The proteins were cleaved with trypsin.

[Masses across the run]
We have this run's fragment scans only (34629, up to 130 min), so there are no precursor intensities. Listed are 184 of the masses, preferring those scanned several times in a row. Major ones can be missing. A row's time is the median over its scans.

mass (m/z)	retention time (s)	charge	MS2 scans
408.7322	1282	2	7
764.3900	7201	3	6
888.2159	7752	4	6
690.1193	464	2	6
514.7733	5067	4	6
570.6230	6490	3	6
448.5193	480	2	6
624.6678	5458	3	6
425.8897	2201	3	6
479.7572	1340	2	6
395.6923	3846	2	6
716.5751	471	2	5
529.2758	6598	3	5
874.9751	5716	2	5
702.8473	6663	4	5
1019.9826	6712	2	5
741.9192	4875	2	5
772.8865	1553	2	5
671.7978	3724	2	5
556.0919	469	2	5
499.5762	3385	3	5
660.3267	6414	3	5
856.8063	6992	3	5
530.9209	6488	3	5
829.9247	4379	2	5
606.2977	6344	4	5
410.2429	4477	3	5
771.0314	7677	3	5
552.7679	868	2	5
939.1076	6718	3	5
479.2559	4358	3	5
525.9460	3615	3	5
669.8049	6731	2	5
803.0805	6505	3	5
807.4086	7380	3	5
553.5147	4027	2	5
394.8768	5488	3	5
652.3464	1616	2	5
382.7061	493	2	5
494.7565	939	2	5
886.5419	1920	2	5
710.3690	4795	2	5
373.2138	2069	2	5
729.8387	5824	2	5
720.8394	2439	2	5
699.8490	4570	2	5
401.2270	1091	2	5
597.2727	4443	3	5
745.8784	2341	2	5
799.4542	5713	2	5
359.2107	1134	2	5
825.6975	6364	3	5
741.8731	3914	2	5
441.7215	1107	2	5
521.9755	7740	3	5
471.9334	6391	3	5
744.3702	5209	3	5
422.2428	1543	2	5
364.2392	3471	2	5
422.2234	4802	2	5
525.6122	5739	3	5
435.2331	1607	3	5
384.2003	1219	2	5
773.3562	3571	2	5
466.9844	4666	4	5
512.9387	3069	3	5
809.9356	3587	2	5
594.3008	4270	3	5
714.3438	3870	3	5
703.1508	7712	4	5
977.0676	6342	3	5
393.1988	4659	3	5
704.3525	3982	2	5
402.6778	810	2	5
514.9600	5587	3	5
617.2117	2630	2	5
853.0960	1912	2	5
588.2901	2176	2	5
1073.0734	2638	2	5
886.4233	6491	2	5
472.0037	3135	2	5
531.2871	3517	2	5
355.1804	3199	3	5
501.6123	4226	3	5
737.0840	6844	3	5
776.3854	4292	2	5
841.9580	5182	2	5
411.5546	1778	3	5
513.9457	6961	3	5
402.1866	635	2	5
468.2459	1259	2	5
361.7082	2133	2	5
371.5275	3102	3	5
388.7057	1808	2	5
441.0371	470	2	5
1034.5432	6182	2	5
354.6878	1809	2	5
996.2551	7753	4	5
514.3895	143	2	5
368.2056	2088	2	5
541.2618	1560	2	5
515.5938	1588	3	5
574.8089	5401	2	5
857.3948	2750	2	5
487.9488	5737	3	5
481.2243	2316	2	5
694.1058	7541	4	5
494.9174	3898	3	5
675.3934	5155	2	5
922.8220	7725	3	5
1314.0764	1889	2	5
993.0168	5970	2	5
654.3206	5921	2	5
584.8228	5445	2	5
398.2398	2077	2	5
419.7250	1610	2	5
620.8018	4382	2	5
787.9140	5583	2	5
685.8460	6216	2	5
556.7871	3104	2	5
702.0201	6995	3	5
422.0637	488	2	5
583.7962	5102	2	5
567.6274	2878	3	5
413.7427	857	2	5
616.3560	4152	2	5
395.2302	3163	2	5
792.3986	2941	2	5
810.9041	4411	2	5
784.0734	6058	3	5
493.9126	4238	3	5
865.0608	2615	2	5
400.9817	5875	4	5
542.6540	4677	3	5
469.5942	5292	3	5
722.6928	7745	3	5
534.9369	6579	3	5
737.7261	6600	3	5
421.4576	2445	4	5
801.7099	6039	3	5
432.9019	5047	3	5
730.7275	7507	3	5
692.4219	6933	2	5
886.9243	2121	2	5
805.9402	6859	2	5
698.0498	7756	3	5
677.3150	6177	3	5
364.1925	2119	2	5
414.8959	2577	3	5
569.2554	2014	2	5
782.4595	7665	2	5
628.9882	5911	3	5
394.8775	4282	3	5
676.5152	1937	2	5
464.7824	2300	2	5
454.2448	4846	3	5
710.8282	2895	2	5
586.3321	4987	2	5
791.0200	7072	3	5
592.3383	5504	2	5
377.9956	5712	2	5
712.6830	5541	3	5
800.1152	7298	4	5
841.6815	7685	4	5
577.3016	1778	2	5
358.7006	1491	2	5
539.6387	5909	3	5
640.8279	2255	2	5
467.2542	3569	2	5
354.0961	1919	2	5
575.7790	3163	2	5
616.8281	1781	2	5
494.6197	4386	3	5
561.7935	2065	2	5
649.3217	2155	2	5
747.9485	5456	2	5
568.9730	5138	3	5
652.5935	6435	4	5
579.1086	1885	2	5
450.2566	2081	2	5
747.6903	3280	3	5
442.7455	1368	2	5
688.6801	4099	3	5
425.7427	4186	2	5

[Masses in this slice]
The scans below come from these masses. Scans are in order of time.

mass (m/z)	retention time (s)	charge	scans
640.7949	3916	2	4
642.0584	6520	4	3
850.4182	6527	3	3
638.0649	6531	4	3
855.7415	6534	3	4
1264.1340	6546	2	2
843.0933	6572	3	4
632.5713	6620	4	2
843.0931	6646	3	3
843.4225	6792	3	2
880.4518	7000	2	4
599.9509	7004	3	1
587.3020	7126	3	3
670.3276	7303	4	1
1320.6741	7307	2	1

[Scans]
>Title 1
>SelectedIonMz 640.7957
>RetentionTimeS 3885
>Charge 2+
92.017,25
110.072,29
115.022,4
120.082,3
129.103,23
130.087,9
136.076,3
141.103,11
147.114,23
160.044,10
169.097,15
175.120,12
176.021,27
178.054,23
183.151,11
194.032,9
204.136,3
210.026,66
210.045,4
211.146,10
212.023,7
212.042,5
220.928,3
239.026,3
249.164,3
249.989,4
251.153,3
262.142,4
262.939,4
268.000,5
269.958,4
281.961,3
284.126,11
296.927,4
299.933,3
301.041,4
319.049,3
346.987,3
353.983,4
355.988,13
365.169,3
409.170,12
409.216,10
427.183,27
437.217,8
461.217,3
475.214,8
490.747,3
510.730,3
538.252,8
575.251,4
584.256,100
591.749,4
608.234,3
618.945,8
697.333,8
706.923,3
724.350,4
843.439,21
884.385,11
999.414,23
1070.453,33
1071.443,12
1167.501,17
Marked peaks: F immonium at 120.082, y1-H2O at 129.103, y1-NH3 at 130.087, y1 at 147.114, a2 at 183.151, b2 at 211.146, y2 at 262.142, internal-PAD at 284.126, y3 at 409.216, y4 at 538.252, y10-H2O^2 at 575.251, y10^2 at 584.256, y6 at 724.350, y7 at 884.385, y8 at 999.414, y9 at 1070.453, y10 at 1167.501
First choice: IPADC[+57.0215]SVEFDK (very strong, 99%)

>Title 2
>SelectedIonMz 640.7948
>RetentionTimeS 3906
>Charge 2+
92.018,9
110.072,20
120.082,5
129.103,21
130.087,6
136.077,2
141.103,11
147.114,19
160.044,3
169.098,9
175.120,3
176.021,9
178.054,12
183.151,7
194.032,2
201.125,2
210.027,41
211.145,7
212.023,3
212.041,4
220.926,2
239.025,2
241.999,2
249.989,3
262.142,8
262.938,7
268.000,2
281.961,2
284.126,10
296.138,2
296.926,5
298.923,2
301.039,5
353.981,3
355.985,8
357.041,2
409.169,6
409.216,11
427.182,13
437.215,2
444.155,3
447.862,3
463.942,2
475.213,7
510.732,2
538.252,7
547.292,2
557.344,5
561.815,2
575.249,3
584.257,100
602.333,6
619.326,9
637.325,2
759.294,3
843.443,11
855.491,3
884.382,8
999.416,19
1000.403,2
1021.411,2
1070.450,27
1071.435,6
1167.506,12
Same precursor as scan 1 and at about the same time. The peaks in common include that scan's y1, y2, y4, y7, y8, y9, y10 and y10^2.
Marked peaks: F immonium at 120.082, y1-H2O at 129.103, y1-NH3 at 130.087, internal-PA-CO at 141.103, y1 at 147.114, internal-PA at 169.098, a2 at 183.151, b2 at 211.145, y2 at 262.142, internal-PAD at 284.126, internal-PADC[+57.0215] at 444.155, y4 at 538.252, y10-H2O^2 at 575.249, y10^2 at 584.257, y5 at 637.325, y7 at 884.382, y8 at 999.416, y9 at 1070.450, y10 at 1167.506
First choice: IPADC[+57.0215]SVEFDK (very strong, 99%)

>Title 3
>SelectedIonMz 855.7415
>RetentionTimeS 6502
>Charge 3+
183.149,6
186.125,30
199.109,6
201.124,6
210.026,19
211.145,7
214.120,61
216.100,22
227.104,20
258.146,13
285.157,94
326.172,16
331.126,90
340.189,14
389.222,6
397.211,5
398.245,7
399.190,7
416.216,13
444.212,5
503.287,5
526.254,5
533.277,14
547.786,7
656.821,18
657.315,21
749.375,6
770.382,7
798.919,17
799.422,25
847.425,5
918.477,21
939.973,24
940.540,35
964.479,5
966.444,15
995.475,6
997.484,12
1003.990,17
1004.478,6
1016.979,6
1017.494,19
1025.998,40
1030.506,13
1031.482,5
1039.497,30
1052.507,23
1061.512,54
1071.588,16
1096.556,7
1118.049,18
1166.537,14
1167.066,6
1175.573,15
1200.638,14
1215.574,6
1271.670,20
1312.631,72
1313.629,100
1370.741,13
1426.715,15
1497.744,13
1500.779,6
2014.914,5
Marked peaks: b2 at 216.100, b3 at 331.126, a4 at 416.216, b4 at 444.212, y18^2 at 939.973, y19^2 at 997.484, y20-H2O^2 at 1016.979, y20-NH3^2 at 1017.494, y20^2 at 1025.998, y21-H2O^2 at 1052.507, y21^2 at 1061.512, y22^2 at 1118.049, y23-NH3^2 at 1167.066, y23^2 at 1175.573
First choice: TNDIAGDGTTTATVLAQSIVQEGHK, carrying a calcium ion in place of two protons (+37.947 Da) at an undetermined site (weak, 40%); something else (weak, 60%)

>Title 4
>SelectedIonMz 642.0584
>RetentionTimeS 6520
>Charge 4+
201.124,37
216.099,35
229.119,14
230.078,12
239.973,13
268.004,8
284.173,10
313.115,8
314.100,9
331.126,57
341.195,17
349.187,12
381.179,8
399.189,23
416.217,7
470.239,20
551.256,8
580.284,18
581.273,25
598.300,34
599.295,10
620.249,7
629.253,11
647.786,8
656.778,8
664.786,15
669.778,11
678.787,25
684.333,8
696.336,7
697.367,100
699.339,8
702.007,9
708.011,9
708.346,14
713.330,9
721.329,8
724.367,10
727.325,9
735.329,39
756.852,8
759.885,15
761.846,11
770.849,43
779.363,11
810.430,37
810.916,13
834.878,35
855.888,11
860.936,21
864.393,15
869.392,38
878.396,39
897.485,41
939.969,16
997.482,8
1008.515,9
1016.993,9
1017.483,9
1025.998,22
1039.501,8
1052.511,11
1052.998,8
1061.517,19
Marked peaks: no ion series assigned
First choice: none found

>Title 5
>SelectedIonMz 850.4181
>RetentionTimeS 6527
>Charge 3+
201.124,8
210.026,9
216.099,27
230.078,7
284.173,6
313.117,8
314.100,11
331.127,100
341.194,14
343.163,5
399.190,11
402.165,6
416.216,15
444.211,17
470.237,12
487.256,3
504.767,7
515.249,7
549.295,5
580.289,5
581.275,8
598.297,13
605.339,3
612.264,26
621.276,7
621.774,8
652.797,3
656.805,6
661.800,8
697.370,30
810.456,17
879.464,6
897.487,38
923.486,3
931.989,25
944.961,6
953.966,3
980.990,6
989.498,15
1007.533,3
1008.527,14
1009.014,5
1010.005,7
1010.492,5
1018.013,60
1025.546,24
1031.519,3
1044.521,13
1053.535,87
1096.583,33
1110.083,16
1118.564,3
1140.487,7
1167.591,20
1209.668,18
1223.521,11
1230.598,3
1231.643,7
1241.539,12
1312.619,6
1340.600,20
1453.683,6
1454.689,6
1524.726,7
Marked peaks: internal-TV at 201.124, b2 at 216.099, internal-ND at 230.078, y2 at 284.173, b3-H2O at 313.117, b3-NH3 at 314.100, b3 at 331.127, y3 at 341.194, internal-NDI at 343.163, a4 at 416.216, b4 at 444.211, y4 at 470.237, a5 at 487.256, y9-NH3^2 at 504.767, b5 at 515.249, y5-H2O at 580.289, y5-NH3 at 581.275, y5 at 598.297, y11^2 at 605.339, y6 at 697.370, y7 at 810.456, y8-H2O at 879.464, y8 at 897.487, y19-NH3^2 at 980.990, y19^2 at 989.498, y9-H2O at 1007.533, y9-NH3 at 1008.527, y20-H2O^2 at 1009.014, y20^2 at 1018.013, y9 at 1025.546, y21-H2O^2 at 1044.521, y21^2 at 1053.535, y10 at 1096.583, y22^2 at 1110.083, b12 at 1140.487, y23^2 at 1167.591, y11 at 1209.668, b13-H2O at 1223.521, b13 at 1241.539, b14 at 1340.600, b15 at 1453.683, b15 13C at 1454.689, b16 at 1524.726
First choice: TNDIAGDGTTTATVLAQSIVQEGHK with a sodium ion in place of a proton (+21.982 Da); the site is not settled (strong, 90%)

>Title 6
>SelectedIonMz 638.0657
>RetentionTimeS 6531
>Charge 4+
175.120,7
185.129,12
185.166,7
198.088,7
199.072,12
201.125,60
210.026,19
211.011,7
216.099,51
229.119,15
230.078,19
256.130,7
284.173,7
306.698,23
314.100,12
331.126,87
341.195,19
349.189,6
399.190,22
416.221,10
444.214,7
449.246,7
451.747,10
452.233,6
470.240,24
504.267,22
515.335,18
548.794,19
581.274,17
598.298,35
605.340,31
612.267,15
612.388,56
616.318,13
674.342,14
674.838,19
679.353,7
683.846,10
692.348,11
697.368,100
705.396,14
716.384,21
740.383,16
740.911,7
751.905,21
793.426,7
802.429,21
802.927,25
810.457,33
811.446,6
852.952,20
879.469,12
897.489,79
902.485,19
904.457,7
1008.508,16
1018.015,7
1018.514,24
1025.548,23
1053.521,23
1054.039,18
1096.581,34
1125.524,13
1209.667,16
Same neutral mass and time as scan 5, whose y7, y8, y9, y10, y11, y11^2, y20^2 and y21^2 are here too. So it is probably the same peptide, though this scan can't settle it alone.
Marked peaks: no ion series assigned
First choice: no confident match

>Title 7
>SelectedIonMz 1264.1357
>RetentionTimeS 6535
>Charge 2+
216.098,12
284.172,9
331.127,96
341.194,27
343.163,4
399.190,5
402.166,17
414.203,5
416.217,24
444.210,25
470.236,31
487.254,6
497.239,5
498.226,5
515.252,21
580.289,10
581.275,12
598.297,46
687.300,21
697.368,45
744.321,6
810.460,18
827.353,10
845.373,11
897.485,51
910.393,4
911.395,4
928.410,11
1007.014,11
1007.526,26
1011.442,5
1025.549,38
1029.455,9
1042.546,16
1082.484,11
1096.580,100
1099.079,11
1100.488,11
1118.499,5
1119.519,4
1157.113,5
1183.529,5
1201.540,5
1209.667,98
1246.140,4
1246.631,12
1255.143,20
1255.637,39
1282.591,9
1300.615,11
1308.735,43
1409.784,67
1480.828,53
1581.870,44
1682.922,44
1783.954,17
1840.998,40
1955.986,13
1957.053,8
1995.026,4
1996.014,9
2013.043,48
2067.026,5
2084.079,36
Compared with scan 5, this peptide measures about 21.98 Da lighter. Shared peaks include that scan's y4, y5, y6, y7, y8, y9, y10 and y11. Moved by the same mass, divided by the ion's charge: that scan's b12 to 1118.499, y20^2 to 1007.014, y21^2 to 1042.546, y22^2 to 1099.079.
Marked peaks: b2 at 216.098, y2 at 284.172, b3 at 331.127, y3 at 341.194, internal-NDI at 343.163, internal-NDIA at 414.203, a4 at 416.217, b4 at 444.210, y4 at 470.236, a5 at 487.254, b5-H2O at 497.239, b5-NH3 at 498.226, b5 at 515.252, y5-H2O at 580.289, y5-NH3 at 581.275, y5 at 598.297, b7 at 687.300, y6 at 697.368, b8 at 744.321, y7 at 810.460, b9-H2O at 827.353, b9 at 845.373, y8 at 897.485, b10-H2O at 928.410, y20^2 at 1007.014, y9-H2O at 1007.526, y9 at 1025.549, b11-H2O at 1029.455, y21^2 at 1042.546, y10 at 1096.580, y22^2 at 1099.079, b12-H2O at 1100.488, b12 at 1118.499, b13-H2O at 1201.540, y11 at 1209.667, p-H2O^2 at 1255.143, p-NH3^2 at 1255.637, b14-H2O at 1300.615, y12 at 1308.735, y13 at 1409.784, y14 at 1480.828, y15 at 1581.870, y16 at 1682.922, y17 at 1783.954, y18 at 1840.998, y19 at 1955.986, y20-H2O at 1995.026, y20-NH3 at 1996.014, y20 at 2013.043, y21-NH3 at 2067.026, y21 at 2084.079
First choice: TNDIAGDGTTTATVLAQSIVQEGHK (very strong, 99%)

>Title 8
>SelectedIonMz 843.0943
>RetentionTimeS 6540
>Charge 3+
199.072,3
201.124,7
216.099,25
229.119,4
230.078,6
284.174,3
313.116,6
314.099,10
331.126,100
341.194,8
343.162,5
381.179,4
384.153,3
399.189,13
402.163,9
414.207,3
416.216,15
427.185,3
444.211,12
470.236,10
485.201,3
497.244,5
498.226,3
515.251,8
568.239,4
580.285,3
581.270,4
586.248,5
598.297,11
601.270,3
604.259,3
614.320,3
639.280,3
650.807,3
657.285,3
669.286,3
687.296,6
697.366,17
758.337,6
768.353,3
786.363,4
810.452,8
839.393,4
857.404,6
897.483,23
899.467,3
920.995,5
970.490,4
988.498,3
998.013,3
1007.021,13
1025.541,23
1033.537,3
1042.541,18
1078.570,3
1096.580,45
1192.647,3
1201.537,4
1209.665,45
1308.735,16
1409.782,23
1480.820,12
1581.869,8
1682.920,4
The same neutral mass as scan 7, at another charge and at about the same time. Shared peaks include scan 7's y11, y12, y13, y14, y15, y16, y20^2 and y21^2.
Marked peaks: b2-NH3 at 199.072, internal-TV at 201.124, b2 at 216.099, internal-DI at 229.119, internal-ND at 230.078, y2 at 284.174, b3-H2O at 313.116, b3-NH3 at 314.099, b3 at 331.126, y3 at 341.194, internal-NDI at 343.162, a4 at 416.216, b4-NH3 at 427.185, b4 at 444.211, y4 at 470.236, b5-NH3 at 498.226, b5 at 515.251, y5-H2O at 580.285, y5-NH3 at 581.270, y5 at 598.297, b7-H2O at 669.286, b7 at 687.296, y6 at 697.366, y7 at 810.452, y8 at 897.483, y18^2 at 920.995, y20-H2O^2 at 998.013, y20^2 at 1007.021, y9 at 1025.541, y21-H2O^2 at 1033.537, y21^2 at 1042.541, y10-H2O at 1078.570, y10 at 1096.580, y11-NH3 at 1192.647, b13-H2O at 1201.537, y11 at 1209.665, y12 at 1308.735, y13 at 1409.782, y14 at 1480.820, y15 at 1581.869, y16 at 1682.920
First choice: TNDIAGDGTTTATVLAQSIVQEGHK (very strong, 99%)

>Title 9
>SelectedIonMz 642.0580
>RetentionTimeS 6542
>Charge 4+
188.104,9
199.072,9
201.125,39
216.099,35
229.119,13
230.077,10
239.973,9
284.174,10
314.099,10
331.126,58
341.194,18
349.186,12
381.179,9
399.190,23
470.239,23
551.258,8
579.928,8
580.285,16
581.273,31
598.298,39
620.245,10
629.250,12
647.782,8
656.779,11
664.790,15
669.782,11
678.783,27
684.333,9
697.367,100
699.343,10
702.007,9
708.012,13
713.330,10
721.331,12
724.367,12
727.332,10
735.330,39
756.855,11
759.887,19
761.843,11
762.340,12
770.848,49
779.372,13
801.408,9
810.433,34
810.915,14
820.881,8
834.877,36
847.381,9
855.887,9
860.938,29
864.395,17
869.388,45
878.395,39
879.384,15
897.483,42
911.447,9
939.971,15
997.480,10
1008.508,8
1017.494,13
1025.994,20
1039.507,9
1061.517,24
Marked peaks: no ion series assigned
First choice: none found

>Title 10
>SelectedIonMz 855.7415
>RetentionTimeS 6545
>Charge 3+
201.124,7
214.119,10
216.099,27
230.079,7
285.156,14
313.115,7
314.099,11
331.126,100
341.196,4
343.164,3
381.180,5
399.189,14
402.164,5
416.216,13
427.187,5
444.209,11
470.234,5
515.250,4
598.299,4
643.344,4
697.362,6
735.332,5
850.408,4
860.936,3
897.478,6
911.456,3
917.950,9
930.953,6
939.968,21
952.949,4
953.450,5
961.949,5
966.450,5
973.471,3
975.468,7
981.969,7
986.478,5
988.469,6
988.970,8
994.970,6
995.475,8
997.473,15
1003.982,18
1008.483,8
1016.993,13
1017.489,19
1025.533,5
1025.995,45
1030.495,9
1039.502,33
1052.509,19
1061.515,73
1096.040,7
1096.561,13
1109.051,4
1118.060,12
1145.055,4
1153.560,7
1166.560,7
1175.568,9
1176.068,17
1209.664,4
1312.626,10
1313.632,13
Marked peaks: no ion series assigned
First choice: no confident match

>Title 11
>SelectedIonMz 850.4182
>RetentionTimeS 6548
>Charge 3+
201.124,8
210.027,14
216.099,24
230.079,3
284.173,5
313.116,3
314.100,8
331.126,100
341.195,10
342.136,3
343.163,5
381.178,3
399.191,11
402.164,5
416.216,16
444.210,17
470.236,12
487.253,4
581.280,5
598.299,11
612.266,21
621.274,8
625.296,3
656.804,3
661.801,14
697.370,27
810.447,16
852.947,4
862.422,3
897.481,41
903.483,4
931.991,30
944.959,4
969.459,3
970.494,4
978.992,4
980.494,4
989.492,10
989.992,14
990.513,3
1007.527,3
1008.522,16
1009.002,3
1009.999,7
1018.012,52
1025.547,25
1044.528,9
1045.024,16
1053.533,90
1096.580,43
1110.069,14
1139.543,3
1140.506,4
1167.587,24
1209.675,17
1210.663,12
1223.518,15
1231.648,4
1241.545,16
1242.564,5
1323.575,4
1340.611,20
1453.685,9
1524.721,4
The same neutral mass and time as scan 5, whose y9, y10, y11, y19^2, y20^2, y21^2, y22^2 and y23^2 recur. So this is probably the same peptide, though this scan can't settle it alone.
Marked peaks: no ion series assigned
First choice: unidentified

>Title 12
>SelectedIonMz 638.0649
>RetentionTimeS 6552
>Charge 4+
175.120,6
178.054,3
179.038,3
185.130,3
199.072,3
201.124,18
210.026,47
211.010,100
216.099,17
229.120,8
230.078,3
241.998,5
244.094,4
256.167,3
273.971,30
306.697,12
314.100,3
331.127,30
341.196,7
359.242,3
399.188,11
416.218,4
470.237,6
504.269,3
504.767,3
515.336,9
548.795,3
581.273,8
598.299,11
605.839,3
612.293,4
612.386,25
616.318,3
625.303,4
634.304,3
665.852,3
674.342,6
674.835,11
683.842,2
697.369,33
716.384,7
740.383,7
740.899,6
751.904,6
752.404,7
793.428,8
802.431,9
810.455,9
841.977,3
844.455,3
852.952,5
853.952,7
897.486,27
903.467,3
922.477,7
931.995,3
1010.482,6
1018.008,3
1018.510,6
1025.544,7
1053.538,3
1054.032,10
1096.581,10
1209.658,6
Same neutral mass and time as scan 5, whose y6, y7, y8, y9, y10, y11, y20^2 and y21^2 are here too. So this is probably the same peptide, although on its own this scan gives no match.
Marked peaks: no ion series assigned
First choice: no peptide assigned

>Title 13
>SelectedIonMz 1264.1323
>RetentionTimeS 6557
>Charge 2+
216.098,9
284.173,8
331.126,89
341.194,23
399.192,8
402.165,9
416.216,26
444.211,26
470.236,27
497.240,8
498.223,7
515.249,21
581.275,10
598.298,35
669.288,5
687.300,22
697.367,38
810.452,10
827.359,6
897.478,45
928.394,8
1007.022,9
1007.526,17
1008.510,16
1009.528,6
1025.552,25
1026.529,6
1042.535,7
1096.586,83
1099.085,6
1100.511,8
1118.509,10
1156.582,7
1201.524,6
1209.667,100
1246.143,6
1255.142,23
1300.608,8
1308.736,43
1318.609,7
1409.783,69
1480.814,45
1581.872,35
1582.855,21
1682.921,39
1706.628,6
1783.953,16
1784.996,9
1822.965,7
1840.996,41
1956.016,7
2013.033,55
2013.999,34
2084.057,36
The same precursor as scan 7 and at about the same time. The peaks in common include scan 7's y17, y18, y19, y20, y20^2, y21, y21^2 and y22^2.
Marked peaks: b2 at 216.098, y2 at 284.173, b3 at 331.126, y3 at 341.194, a4 at 416.216, b4 at 444.211, y4 at 470.236, b5-H2O at 497.240, b5-NH3 at 498.223, b5 at 515.249, y5-NH3 at 581.275, y5 at 598.298, b7-H2O at 669.288, b7 at 687.300, y6 at 697.367, y7 at 810.452, b9-H2O at 827.359, y8 at 897.478, b10-H2O at 928.394, y20^2 at 1007.022, y9-H2O at 1007.526, y9-NH3 at 1008.510, y9 at 1025.552, y21^2 at 1042.535, y10 at 1096.586, y22^2 at 1099.085, b12 at 1118.509, y23^2 at 1156.582, b13-H2O at 1201.524, y11 at 1209.667, p-H2O^2 at 1255.142, b14-H2O at 1300.608, y12 at 1308.736, b14 at 1318.609, y13 at 1409.783, y14 at 1480.814, y15 at 1581.872, y16 at 1682.921, y17 at 1783.953, y18-H2O at 1822.965, y18 at 1840.996, y19 at 1956.016, y20 at 2013.033, y21 at 2084.057
First choice: TNDIAGDGTTTATVLAQSIVQEGHK (very strong, 99%)

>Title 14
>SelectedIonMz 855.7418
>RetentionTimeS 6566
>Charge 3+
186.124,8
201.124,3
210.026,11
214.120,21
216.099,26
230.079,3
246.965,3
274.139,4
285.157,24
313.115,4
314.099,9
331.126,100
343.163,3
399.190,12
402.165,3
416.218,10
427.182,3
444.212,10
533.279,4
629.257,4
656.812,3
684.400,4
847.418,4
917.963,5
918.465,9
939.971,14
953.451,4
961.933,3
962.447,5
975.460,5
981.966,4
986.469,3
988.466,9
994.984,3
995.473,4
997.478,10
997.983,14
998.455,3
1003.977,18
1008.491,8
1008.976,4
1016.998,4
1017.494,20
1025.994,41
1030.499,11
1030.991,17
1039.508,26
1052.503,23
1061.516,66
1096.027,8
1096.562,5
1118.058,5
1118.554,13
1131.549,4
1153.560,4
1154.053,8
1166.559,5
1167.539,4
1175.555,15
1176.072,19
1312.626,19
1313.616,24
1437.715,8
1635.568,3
Marked peaks: internal-TV at 201.124, b2 at 216.099, internal-ND at 230.079, internal-TTA at 274.139, b3-H2O at 313.115, b3-NH3 at 314.099, b3 at 331.126, internal-NDI at 343.163, a4 at 416.218, b4-NH3 at 427.182, b4 at 444.212, y19-H2O^2 at 988.466, y19^2 at 997.478, y19^2 13C at 997.983, y20-H2O^2 at 1016.998, y20-NH3^2 at 1017.494, y20^2 at 1025.994, y21-H2O^2 at 1052.503, y21^2 at 1061.516, y10 at 1096.562, y22^2 at 1118.058, y23-H2O^2 at 1166.559, y23^2 at 1175.555
First choice: TNDIAGDGTTTATVLAQSIVQEGHK and a calcium ion in place of two protons (+37.947 Da), position not fixed by the fragments (weak, 40%); something else (weak, 60%)

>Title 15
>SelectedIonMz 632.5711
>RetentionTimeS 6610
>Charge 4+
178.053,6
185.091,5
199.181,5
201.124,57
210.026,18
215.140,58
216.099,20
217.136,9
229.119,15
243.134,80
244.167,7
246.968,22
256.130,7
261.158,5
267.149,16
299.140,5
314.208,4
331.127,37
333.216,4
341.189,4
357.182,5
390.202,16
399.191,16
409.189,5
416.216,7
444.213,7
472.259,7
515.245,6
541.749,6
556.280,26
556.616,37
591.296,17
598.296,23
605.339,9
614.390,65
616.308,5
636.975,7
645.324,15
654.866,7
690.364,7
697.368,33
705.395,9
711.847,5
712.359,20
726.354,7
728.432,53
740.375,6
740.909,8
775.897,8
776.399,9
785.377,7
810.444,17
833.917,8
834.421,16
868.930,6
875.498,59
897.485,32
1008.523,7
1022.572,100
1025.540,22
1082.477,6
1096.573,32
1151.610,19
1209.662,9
Same neutral mass as scan 7, at another charge. Shared peaks include scan 7's y3, y5, y6, y7, y8, y9, y10 and y11.
Marked peaks: b2 at 216.099, y2-NH3 at 267.149, internal-TVL at 314.208, b3 at 331.127, y3 at 341.189, a4 at 416.216, b4 at 444.213, b5 at 515.245, y5 at 598.296, y11^2 at 605.339, y12^2 at 654.866, y6 at 697.368, y13^2 at 705.395, y14^2 at 740.909, y7 at 810.444, y8 at 897.485, y9-NH3 at 1008.523, y9 at 1025.540, y10 at 1096.573, y11 at 1209.662
First choice: TNDIAGDGTTTATVLAQSIVQEGHK (very strong, 99%)
Another precursor seems to contribute: LEFFNPIASVK (2+), giving b2 at 243.134, y3 at 333.216, b3 at 390.202, y6 at 614.390, y7 at 728.432, y8 at 875.498, y9 at 1022.572, y10 at 1151.610

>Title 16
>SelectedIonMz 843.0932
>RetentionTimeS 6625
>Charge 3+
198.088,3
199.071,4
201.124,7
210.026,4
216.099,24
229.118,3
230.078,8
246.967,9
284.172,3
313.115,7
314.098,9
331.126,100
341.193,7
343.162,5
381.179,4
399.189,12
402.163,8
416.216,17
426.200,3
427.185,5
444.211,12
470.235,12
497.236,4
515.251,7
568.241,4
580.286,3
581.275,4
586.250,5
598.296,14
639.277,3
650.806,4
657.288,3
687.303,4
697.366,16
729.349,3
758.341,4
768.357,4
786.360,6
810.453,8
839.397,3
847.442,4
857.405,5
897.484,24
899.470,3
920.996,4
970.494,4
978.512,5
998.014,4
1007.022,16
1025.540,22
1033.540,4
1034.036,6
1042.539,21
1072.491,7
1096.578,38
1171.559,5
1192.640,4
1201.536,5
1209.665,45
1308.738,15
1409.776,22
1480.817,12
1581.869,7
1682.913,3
Same neutral mass as scan 7, at another charge. Recurring here: that scan's y11, y12, y13, y14, y15, y16, y20^2 and y21^2.
Marked peaks: b2-H2O at 198.088, b2-NH3 at 199.071, internal-TV at 201.124, b2 at 216.099, internal-DI at 229.118, internal-ND at 230.078, y2 at 284.172, b3-H2O at 313.115, b3-NH3 at 314.098, b3 at 331.126, y3 at 341.193, internal-NDI at 343.162, a4 at 416.216, b4-H2O at 426.200, b4-NH3 at 427.185, b4 at 444.211, y4 at 470.235, b5-H2O at 497.236, b5 at 515.251, y5-H2O at 580.286, y5-NH3 at 581.275, y5 at 598.296, b7 at 687.303, y6 at 697.366, y7 at 810.453, y8 at 897.484, y18^2 at 920.996, y19^2 at 978.512, y20-H2O^2 at 998.014, y20^2 at 1007.022, y9 at 1025.540, y21-H2O^2 at 1033.540, y21-NH3^2 at 1034.036, y21^2 at 1042.539, y10 at 1096.578, y11-NH3 at 1192.640, b13-H2O at 1201.536, y11 at 1209.665, y12 at 1308.738, y13 at 1409.776, y14 at 1480.817, y15 at 1581.869, y16 at 1682.913
First choice: TNDIAGDGTTTATVLAQSIVQEGHK (very strong, 99%)

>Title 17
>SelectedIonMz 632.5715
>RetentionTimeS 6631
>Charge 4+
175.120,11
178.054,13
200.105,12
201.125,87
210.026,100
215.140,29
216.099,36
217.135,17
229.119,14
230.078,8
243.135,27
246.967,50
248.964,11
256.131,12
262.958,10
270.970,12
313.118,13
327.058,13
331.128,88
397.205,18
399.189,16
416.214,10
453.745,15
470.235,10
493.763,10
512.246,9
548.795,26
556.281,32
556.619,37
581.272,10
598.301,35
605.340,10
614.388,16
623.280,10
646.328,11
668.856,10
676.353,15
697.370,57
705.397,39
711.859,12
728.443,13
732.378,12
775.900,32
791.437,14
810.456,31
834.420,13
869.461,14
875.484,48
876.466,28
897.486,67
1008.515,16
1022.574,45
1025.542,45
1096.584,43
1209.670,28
Same neutral mass as scan 7, in a different charge state, but 2 min later. Shared peaks include that scan's y4, y5, y6, y7, y8, y9, y10 and y11.
Marked peaks: y5^3 at 200.105, internal-TV at 201.125, b2 at 216.099, internal-DI at 229.119, internal-ND at 230.078, b3-H2O at 313.118, b3 at 331.128, y4 at 470.235, y10^2 at 548.795, y5-NH3 at 581.272, y5 at 598.301, y11^2 at 605.340, y6 at 697.370, y13^2 at 705.397, y15^2 at 791.437, y7 at 810.456, y8 at 897.486, y9-NH3 at 1008.515, y9 at 1025.542, y10 at 1096.584, y11 at 1209.670
First choice: TNDIAGDGTTTATVLAQSIVQEGHK (very strong, 99%)

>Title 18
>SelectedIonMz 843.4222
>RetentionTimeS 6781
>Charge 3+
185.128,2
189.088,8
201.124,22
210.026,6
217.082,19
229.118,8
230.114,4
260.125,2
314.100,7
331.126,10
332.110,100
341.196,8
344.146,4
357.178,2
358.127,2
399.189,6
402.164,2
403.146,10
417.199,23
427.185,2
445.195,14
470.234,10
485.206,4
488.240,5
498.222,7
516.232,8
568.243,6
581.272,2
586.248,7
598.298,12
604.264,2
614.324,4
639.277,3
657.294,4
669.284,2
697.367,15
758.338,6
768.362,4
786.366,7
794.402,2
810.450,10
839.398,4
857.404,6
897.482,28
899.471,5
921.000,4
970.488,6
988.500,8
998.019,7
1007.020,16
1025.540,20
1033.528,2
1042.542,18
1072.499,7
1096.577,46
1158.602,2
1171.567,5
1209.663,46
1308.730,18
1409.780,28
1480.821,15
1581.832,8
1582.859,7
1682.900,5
Against scan 8, this peptide measures about 0.98 Da heavier. Shared peaks include that scan's y11, y12, y13, y14, y16, y18^2, y20^2 and y21^2. Moved by the same mass: that scan's b2 to 217.082, b3 to 332.110, b4 to 445.195, b5 to 516.232.
Marked peaks: internal-IA at 185.128, a2 at 189.088, internal-TV at 201.124, b2 at 217.082, internal-DI at 229.118, internal-GTT at 260.125, b3-H2O at 314.100, internal-GDGT at 331.126, b3 at 332.110, y3 at 341.196, internal-N[+0.9840]DI at 344.146, internal-VQE at 357.178, a4 at 417.199, b4-H2O at 427.185, b4 at 445.195, y4 at 470.234, a5 at 488.240, b5-H2O at 498.222, b5 at 516.232, y5-NH3 at 581.272, y5 at 598.298, y6 at 697.367, y7 at 810.450, y8 at 897.482, y18^2 at 921.000, y20-H2O^2 at 998.019, y20^2 at 1007.020, y9 at 1025.540, y21-H2O^2 at 1033.528, y21^2 at 1042.542, y10 at 1096.577, y11 at 1209.663, y12 at 1308.730, y13 at 1409.780, y14 at 1480.821, y16 at 1682.900
First choice: TN[+0.9840]DIAGDGTTTATVLAQSIVQEGHK (very strong, 98%)

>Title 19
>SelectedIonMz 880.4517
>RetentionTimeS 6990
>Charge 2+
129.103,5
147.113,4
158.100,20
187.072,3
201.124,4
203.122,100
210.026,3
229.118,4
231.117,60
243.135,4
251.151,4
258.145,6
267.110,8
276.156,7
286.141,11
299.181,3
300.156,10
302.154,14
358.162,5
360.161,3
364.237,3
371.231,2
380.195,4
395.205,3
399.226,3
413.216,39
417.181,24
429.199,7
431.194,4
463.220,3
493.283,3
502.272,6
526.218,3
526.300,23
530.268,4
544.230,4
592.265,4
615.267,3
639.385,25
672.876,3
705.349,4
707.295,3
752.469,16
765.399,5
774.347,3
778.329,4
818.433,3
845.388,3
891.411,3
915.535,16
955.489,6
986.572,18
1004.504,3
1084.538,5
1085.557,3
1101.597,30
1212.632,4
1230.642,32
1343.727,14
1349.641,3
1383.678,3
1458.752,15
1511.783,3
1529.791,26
Marked peaks: y1-H2O at 129.103, y1 at 147.113, internal-AD at 187.072, internal-DL-CO at 201.124, a2 at 203.122, internal-DL at 229.118, b2 at 231.117, internal-LE at 243.135, internal-LH at 251.151, y2-H2O at 258.145, internal-HE at 267.110, y2 at 276.156, internal-VAD at 286.141, internal-ADL at 300.156, b3 at 302.154, internal-DLE at 358.162, internal-LLH at 364.237, internal-LHE at 380.195, y3-H2O at 395.205, internal-VADL at 399.226, y3 at 413.216, b4 at 417.181, internal-ADLE at 429.199, internal-DAYI at 463.220, a5 at 502.272, y4 at 526.300, b5 at 530.268, y5 at 639.385, y6 at 752.469, y13^2 at 765.399, y7 at 915.535, y8 at 986.572, y9 at 1101.597, y10-H2O at 1212.632, y10 at 1230.642, y11 at 1343.727, y12 at 1458.752, y13-H2O at 1511.783, y13 at 1529.791
First choice: MVADLEDAYILLHEK (very strong, 99%)

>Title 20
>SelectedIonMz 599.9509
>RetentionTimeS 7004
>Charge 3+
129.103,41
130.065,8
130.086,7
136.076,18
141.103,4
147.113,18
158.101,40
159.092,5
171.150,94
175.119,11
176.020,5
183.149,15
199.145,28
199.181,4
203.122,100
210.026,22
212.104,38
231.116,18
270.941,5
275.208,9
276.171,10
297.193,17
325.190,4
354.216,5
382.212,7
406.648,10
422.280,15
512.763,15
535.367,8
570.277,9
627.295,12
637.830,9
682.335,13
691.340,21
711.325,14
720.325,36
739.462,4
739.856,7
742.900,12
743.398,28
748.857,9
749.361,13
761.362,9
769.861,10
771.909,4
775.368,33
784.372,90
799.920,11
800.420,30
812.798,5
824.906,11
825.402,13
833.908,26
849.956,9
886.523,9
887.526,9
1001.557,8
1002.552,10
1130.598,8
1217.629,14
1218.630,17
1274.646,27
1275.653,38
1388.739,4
Marked peaks: y1-H2O at 129.103, y1-NH3 at 130.086, Y immonium at 136.076, y1 at 147.113, a2 at 203.122, b2 at 231.116, y9^2 at 570.277, y11-H2O^2 at 682.335, y11^2 at 691.340, y12^2 at 748.857, y12^2 13C at 749.361, y13-H2O^2 at 775.368, y13^2 at 784.372, y14-H2O^2 at 824.906, y14-H2O^2 13C at 825.402, y14^2 at 833.908
First choice: MVADLEDAYILLHEK + a calcium ion in place of two protons (+37.947 Da) (site open) (weak, 40%); something else (weak, 60%)

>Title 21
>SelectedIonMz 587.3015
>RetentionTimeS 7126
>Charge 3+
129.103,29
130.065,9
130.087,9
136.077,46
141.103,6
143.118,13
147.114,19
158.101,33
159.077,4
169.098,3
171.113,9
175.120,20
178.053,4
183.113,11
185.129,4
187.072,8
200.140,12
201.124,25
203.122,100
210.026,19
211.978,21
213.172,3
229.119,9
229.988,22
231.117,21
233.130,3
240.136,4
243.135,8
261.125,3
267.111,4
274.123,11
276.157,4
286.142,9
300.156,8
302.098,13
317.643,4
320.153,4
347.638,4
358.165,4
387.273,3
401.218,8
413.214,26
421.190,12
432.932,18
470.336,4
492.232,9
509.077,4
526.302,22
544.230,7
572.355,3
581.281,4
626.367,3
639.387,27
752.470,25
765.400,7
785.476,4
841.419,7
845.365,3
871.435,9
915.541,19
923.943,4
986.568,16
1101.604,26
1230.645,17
The same neutral mass as scan 19, in a different charge state, but 2 min later. Shared peaks include scan 19's y4, y5, y6, y7, y8, y9, y10 and y13^2.
Marked peaks: y1-H2O at 129.103, y1-NH3 at 130.087, Y immonium at 136.077, internal-VA-CO at 143.118, y1 at 147.114, internal-AD-CO at 159.077, internal-VA at 171.113, internal-AD at 187.072, internal-DL-CO at 201.124, a2 at 203.122, internal-DL at 229.119, b2 at 231.117, internal-LE at 243.135, internal-HE at 267.111, y2 at 276.157, internal-VAD at 286.142, internal-ADL at 300.156, internal-DLE at 358.165, y3 at 413.214, y4 at 526.302, y5 at 639.387, y6 at 752.470, y13^2 at 765.400, y7 at 915.541, y8 at 986.568, y9 at 1101.604, y10 at 1230.645
First choice: MVADLEDAYILLHEK (very strong, 99%)

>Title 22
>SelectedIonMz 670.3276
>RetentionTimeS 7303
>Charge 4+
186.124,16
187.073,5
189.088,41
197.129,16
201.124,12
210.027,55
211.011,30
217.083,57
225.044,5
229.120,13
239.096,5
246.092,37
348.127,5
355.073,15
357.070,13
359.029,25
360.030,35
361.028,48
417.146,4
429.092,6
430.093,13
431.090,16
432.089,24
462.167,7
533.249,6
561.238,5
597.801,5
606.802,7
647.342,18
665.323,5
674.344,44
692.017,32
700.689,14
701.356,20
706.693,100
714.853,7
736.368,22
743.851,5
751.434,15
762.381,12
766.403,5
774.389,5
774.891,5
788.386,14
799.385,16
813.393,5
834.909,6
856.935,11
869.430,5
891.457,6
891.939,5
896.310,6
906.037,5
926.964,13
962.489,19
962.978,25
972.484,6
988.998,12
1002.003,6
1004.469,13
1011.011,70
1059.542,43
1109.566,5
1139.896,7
Marked peaks: a2 at 189.088, b2 at 217.083, b3 at 348.127, b4 at 462.167, b5 at 561.238, y5 at 647.342, y14^2 at 799.385, y15^2 at 834.909, y16^2 at 891.457, y17^2 at 926.964, y18^2 at 962.489, y19-H2O^2 at 1002.003, y19^2 at 1011.011, y20^2 at 1059.542
First choice: SEMNVPPAAIAPLVFVGANDETLER with a potassium ion in place of a proton (+37.956 Da) (unlocalised) (weak, 40%); something else (weak, 60%)

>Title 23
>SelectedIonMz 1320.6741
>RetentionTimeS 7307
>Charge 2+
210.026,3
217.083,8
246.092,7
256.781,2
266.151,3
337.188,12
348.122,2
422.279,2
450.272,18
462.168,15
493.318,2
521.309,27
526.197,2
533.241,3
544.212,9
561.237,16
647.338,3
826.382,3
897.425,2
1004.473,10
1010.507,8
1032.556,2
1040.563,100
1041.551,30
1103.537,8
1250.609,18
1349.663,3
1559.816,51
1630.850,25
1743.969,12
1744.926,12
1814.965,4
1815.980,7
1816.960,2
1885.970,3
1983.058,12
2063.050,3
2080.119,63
Marked peaks: b2 at 217.083, internal-MN at 246.092, internal-PPA at 266.151, internal-PPAA at 337.188, b3 at 348.122, internal-PPAAI at 450.272, b4 at 462.168, internal-PPAAIA at 521.309, a5 at 533.241, b5-NH3 at 544.212, b5 at 561.237, y5 at 647.338, b8 at 826.382, b9 at 897.425, y9 at 1004.473, b10 at 1010.507, y20^2 at 1040.563, y10 at 1103.537, y11 at 1250.609, y12 at 1349.663, y14 at 1559.816, y15 at 1630.850, y17 at 1814.965, y17 13C at 1815.980, y19 at 1983.058, y20 at 2080.119
First choice: SEMNVPPAAIAPLVFVGANDETLER (very strong, 99%)

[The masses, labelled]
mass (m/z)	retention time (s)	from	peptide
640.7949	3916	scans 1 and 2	IPADC[+57.0215]SVEFDK
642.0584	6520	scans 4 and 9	unlabelled
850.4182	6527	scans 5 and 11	TNDIAGDGTTTATVLAQSIVQEGHK with a sodium ion in place of a proton (+21.982 Da); the site is not settled
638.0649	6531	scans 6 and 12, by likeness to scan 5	TNDIAGDGTTTATVLAQSIVQEGHK with a sodium ion in place of a proton (+21.982 Da); the site is not settled
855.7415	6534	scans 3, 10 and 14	TNDIAGDGTTTATVLAQSIVQEGHK with a calcium ion in place of two protons (+37.947 Da); the site is not settled (only a guess)
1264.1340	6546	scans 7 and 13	TNDIAGDGTTTATVLAQSIVQEGHK
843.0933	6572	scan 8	TNDIAGDGTTTATVLAQSIVQEGHK
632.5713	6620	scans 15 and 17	TNDIAGDGTTTATVLAQSIVQEGHK
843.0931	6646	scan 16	TNDIAGDGTTTATVLAQSIVQEGHK
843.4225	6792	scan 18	TN[+0.9840]DIAGDGTTTATVLAQSIVQEGHK
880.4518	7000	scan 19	MVADLEDAYILLHEK
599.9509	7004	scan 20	MVADLEDAYILLHEK, carrying a calcium ion in place of two protons (+37.947 Da) at an undetermined site (only a guess)
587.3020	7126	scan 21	MVADLEDAYILLHEK
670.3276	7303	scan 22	SEMNVPPAAIAPLVFVGANDETLER with a potassium ion in place of a proton (+37.956 Da); the site is not settled (only a guess)
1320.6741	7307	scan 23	SEMNVPPAAIAPLVFVGANDETLER